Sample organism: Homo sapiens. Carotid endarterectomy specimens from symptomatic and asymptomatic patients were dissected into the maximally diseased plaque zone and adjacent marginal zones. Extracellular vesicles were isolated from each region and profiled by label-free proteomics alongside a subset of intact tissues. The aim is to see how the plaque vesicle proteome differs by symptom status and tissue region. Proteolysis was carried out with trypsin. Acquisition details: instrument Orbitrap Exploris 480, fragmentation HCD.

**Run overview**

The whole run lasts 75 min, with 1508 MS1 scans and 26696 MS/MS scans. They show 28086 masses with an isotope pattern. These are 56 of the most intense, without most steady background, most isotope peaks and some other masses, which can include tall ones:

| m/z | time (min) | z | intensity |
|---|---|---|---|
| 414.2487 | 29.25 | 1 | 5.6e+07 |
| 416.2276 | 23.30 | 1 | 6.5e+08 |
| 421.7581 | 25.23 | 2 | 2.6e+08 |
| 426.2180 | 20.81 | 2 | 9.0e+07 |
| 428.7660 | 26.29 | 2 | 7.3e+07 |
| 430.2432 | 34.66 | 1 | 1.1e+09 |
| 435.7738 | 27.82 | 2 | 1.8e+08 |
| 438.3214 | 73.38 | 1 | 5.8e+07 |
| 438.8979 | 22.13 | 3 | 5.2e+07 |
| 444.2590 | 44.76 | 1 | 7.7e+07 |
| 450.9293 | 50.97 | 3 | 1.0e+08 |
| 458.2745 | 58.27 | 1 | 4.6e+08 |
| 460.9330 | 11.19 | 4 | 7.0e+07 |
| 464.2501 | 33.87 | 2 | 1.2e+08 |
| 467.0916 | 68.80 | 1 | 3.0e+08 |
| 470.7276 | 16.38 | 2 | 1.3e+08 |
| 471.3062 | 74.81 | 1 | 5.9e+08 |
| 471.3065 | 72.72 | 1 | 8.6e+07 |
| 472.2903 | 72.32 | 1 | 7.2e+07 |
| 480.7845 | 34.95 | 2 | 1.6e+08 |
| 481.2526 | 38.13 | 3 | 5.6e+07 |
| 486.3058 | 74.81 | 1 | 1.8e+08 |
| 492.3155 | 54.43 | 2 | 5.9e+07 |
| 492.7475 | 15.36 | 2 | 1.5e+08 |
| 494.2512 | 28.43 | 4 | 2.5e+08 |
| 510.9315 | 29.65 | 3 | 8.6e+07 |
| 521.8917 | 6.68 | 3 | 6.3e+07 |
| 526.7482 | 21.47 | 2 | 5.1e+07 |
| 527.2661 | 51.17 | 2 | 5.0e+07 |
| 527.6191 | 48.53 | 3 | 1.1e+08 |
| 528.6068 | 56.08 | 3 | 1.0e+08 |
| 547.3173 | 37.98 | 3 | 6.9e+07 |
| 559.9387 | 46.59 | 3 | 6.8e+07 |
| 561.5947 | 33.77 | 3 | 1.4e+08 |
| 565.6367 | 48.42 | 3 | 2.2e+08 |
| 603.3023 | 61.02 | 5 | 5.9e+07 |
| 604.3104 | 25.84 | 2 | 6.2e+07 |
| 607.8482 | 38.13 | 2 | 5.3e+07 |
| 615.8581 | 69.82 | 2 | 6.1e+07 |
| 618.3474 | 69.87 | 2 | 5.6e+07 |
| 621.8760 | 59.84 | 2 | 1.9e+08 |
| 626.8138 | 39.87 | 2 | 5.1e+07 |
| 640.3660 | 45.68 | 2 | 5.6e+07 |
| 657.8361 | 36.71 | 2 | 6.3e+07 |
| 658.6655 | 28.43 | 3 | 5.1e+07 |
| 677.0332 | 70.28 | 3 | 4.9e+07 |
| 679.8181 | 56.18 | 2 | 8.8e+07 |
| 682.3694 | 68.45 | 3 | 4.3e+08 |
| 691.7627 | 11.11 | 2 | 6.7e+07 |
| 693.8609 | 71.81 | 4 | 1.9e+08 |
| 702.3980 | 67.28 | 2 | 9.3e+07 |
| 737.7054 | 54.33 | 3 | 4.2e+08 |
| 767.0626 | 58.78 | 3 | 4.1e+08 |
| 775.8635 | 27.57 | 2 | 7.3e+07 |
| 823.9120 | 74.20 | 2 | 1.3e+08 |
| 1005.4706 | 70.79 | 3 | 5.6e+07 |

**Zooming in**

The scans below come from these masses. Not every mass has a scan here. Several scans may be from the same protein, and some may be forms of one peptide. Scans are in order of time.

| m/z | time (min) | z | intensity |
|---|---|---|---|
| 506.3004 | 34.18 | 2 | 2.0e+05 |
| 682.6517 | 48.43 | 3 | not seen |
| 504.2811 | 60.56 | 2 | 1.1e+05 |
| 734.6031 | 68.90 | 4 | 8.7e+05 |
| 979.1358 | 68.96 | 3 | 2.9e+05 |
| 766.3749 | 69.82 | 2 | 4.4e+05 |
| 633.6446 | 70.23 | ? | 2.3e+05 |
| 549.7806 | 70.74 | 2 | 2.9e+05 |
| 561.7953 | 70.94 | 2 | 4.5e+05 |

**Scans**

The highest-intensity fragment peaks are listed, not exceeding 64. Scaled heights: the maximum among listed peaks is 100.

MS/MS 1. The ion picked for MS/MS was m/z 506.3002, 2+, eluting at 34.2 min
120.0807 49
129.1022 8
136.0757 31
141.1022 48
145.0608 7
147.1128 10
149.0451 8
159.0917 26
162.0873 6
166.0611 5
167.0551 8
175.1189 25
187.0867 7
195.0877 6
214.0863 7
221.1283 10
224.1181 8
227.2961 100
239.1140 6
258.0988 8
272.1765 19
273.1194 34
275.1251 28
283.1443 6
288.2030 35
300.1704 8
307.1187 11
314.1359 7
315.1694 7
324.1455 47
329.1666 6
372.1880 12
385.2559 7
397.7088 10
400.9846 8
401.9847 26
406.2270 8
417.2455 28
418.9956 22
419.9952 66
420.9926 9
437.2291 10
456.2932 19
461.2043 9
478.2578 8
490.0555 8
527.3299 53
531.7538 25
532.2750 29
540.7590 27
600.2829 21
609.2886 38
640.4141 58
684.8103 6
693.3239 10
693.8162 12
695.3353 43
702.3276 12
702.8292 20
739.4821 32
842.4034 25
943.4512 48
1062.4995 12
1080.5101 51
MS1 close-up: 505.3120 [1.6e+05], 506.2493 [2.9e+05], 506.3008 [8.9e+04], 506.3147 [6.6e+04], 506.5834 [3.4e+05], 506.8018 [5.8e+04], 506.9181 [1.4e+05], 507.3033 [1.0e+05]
Leading candidate: SGQVLAALPR
Confidence in the match: firm
Source protein: Carboxypeptidase B2 (CPB2, Q96IY4)
Ions assigned: 175.12 y1; 385.26 y3; 456.29 y4; 527.33 y5; 640.41 y6; 739.48 y7; 145.06 b2; 273.12 b3; 372.19 b4

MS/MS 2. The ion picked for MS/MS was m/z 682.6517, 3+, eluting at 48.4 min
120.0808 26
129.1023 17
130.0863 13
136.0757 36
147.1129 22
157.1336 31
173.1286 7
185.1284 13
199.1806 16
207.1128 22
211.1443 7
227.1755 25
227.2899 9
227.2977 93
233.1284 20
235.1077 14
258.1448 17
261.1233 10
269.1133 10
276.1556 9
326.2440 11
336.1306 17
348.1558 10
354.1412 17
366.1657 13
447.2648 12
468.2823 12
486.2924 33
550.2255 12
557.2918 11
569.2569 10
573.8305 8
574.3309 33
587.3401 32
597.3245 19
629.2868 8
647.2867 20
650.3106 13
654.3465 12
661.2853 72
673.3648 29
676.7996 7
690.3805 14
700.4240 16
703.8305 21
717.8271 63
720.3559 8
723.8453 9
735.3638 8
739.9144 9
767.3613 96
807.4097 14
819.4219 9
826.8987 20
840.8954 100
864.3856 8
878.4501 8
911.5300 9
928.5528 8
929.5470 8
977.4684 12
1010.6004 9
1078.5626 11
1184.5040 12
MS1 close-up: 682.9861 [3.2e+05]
Leading candidate: AYISM[+15.9949]HSYSQHIVFPYS
Confidence in the match: good
Source protein: Carboxypeptidase B2 (CPB2, Q96IY4)
Ions assigned: 269.11 y2; 366.17 y3; 235.11 b2; 1184.50 b10; 661.29 b11^2+; 717.83 b12^2+; 767.36 b13^2+; 840.90 b14^2+; 348.16 y3-H2O; 723.85 y12-H2O^2+; 207.11 a2; 120.08 immonium F; 136.08 immonium Y

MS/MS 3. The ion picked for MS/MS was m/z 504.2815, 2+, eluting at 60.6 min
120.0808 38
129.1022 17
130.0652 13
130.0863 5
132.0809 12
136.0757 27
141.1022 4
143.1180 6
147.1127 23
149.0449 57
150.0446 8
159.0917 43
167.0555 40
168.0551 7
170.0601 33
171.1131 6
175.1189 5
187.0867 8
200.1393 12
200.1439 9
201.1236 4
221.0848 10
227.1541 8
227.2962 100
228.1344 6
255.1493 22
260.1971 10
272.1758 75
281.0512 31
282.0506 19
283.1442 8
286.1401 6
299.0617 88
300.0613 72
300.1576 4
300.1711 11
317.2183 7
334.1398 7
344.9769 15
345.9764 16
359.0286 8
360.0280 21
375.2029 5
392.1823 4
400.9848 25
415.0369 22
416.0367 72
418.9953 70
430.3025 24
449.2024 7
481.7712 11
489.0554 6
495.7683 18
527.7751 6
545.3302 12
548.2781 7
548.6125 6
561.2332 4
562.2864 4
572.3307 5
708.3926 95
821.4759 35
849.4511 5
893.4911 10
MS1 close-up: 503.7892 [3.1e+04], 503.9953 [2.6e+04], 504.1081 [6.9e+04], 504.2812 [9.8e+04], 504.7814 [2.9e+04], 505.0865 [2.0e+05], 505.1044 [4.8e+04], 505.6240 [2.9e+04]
Leading candidate: WIYDLGIK
Confidence in the match: firm
Source protein: Carboxypeptidase B2 (CPB2, Q96IY4)
Ions assigned: 147.11 y1; 260.20 y2; 317.22 y3; 430.30 y4; 545.33 y5; 708.39 y6; 821.48 y7; 300.17 b2; 129.10 y1-H2O; 130.09 y1-NH3; 272.18 a2; 495.77 precursor-NH3^2+; 286.14 internal-DLG; 392.18 internal-IYD; 449.20 internal-YDLG; 136.08 immonium Y; 159.09 immonium W

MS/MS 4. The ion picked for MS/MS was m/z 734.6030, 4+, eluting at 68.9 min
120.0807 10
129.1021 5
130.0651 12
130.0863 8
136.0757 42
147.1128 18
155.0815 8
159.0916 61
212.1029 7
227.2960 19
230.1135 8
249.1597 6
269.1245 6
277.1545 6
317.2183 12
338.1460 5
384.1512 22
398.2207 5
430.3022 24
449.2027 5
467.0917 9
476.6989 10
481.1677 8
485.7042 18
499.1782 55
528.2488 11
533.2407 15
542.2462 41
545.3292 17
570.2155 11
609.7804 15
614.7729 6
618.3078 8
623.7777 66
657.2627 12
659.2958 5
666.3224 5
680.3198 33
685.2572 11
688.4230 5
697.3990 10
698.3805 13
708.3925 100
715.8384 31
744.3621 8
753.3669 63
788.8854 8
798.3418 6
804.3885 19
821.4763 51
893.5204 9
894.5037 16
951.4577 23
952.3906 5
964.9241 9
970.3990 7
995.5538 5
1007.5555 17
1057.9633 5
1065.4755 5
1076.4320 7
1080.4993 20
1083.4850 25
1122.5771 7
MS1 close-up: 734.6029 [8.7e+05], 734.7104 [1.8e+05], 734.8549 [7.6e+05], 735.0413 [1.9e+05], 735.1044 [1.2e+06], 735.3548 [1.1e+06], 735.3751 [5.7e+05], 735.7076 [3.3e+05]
Against scan 3, the neutral mass is about 1927.83 Da heavier. Recurring here: that scan's y1, y3, y4, y5, y6 and y7.
Leading candidate: YTHGHGSETLYLAPGGGDDWIYDLGIK
Confidence in the match: firm
Source protein: Carboxypeptidase B2 (CPB2, Q96IY4)
Ions assigned: 147.11 y1; 317.22 y3; 430.30 y4; 545.33 y5; 708.39 y6; 821.48 y7; 1007.56 y8; 1122.58 y9; 753.37 y14^2+; 788.89 y15^2+; 970.40 b9; 485.70 b9^2+; 1083.49 b10; 542.25 b10^2+; 623.78 b11^2+; 680.32 b12^2+; 715.84 b13^2+; 964.92 b19^2+; 1057.96 b20^2+; 129.10 y1-H2O; 130.09 y1-NH3; 744.36 y14-H2O^2+; 952.39 b9-H2O; 476.70 b9-H2O^2+; 1065.48 b10-H2O; 533.24 b10-H2O^2+; 614.77 b11-H2O^2+; 155.08 internal-PG; 212.10 internal-PGG; 249.16 internal-LY-CO; 269.12 internal-PGGG; 277.15 internal-LY; 384.15 internal-PGGGD; 449.20 internal-YDLG; 499.18 internal-PGGGDD; 136.08 immonium Y; 159.09 immonium W
Looks chimeric with: LREQLGPVTQEFWDNLEK [z=3] - 618.31 y5; 697.40 b6; 804.39 y6; 893.52 b8; 951.46 y7; 1080.50 y8

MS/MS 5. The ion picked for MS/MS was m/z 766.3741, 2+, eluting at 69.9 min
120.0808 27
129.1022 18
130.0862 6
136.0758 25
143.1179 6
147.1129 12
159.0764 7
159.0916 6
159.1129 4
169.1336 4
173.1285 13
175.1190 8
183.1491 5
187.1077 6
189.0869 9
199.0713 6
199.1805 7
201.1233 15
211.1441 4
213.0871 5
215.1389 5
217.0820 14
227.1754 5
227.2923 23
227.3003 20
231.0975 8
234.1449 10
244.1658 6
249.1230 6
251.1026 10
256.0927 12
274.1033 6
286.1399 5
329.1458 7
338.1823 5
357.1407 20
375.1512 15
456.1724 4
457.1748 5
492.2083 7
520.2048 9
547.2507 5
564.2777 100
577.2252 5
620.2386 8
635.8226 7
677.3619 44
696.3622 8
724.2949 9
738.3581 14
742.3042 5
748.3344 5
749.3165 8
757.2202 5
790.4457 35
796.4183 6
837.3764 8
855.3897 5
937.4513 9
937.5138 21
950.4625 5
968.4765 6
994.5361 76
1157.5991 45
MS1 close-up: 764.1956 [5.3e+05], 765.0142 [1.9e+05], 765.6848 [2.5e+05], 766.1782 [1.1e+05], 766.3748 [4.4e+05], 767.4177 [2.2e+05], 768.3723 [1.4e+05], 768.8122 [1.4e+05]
Leading candidate: DTGTYGFLLPERY
Confidence in the match: firm
Source protein: Carboxypeptidase B2 (CPB2, Q96IY4)
Ions assigned: 338.18 y2; 564.28 y4; 677.36 y5; 790.45 y6; 937.51 y7; 994.54 y8; 1157.60 y9; 217.08 b2; 274.10 b3; 375.15 b4; 742.30 b7; 855.39 b8; 968.48 b9; 547.25 y4-NH3; 199.07 b2-H2O; 256.09 b3-H2O; 357.14 b4-H2O; 520.20 b5-H2O; 577.23 b6-H2O; 724.29 b7-H2O; 837.38 b8-H2O; 950.46 b9-H2O; 189.09 a2; 159.08 internal-TG; 183.15 internal-LP-CO; 199.18 internal-LL-CO; 211.14 internal-LP; 227.18 internal-LL; 120.08 immonium F; 136.08 immonium Y

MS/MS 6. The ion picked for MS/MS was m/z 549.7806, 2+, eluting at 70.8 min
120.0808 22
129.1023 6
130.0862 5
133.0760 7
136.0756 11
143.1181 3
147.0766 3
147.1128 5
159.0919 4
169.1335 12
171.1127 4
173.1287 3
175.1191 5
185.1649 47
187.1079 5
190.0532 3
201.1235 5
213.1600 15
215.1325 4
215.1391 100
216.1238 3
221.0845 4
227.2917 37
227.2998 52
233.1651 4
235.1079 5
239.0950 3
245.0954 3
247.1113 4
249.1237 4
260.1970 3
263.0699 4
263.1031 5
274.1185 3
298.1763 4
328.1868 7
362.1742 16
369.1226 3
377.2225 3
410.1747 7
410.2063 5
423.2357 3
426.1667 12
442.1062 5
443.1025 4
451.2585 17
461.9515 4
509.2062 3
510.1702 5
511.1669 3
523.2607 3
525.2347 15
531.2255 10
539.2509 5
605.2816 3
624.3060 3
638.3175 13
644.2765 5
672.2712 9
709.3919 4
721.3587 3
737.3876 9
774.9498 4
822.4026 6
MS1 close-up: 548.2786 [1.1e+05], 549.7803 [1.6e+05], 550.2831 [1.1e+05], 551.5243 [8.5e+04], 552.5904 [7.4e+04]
Leading candidate: LVDFYVM[+15.9949]PV
Confidence in the match: firm
Source protein: Carboxypeptidase B2 (CPB2, Q96IY4)
Ions assigned: 215.14 y2; 362.17 y3; 624.31 y5; 213.16 b2; 328.19 b3; 638.32 b5; 737.39 b6; 298.18 y3-CH4SO; 822.40 y7-CH4SO; 185.16 a2; 709.39 a6; 235.11 internal-DF-CO; 245.10 internal-M[+15.9949]P; 247.11 internal-VM[+15.9949]; 263.10 internal-DF; 410.17 internal-YVM[+15.9949]; 410.21 internal-FYV; 426.17 internal-DFY; 525.23 internal-VDFY; 120.08 immonium F; 136.08 immonium Y

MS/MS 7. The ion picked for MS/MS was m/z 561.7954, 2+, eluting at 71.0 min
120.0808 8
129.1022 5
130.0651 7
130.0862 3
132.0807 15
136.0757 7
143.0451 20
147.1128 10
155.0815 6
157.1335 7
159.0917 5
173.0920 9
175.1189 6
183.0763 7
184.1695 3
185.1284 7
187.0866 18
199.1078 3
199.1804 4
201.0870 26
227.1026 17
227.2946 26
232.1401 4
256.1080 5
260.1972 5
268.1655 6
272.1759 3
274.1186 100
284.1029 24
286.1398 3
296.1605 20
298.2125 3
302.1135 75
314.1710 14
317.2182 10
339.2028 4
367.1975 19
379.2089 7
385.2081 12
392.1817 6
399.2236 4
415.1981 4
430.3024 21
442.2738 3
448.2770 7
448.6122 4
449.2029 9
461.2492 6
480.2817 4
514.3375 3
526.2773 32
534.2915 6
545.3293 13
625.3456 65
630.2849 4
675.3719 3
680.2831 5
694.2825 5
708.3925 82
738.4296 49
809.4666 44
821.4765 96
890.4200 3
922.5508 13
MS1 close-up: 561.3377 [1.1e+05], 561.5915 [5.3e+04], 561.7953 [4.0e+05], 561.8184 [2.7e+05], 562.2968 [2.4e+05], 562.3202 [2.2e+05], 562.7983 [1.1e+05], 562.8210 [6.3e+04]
Against scan 3, this peptide measures about 115.03 Da heavier. The peaks in common include that scan's y1, y2, y3, y4, y5, y6 and y7. Shifted by that mass: that scan's b2 to 415.20 (b3 here).
Leading candidate: DWIYDLGIK
Confidence in the match: firm
Source protein: Carboxypeptidase B2 (CPB2, Q96IY4)
Ions assigned: 147.11 y1; 260.20 y2; 317.22 y3; 430.30 y4; 545.33 y5; 708.39 y6; 821.48 y7; 302.11 b2; 415.20 b3; 129.10 y1-H2O; 130.09 y1-NH3; 284.10 b2-H2O; 274.12 a2; 286.14 internal-DLG; 392.18 internal-IYD; 399.22 internal-DLGI; 449.20 internal-YDLG; 136.08 immonium Y; 159.09 immonium W

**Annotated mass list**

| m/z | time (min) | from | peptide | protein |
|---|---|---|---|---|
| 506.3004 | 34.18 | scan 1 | SGQVLAALPR | CPB2 |
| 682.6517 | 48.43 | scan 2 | AYISM[+15.9949]HSYSQHIVFPYS | CPB2 |
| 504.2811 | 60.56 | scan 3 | WIYDLGIK | CPB2 |
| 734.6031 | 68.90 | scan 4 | YTHGHGSETLYLAPGGGDDWIYDLGIK | CPB2 |
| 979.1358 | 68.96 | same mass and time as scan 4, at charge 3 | YTHGHGSETLYLAPGGGDDWIYDLGIK | CPB2 |
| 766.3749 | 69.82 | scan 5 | DTGTYGFLLPERY | CPB2 |
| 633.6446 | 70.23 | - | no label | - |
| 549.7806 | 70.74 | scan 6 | LVDFYVM[+15.9949]PV | CPB2 |
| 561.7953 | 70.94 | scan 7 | DWIYDLGIK | CPB2 |

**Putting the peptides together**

- Scans 1, 2, 3, 4, 5, 6 and 7: 7 peptides of Carboxypeptidase B2 (CPB2, Q96IY4). These scans cover residues 25-34, 214-222, 305-321, 353-379 and 388-400 of its 423 residues.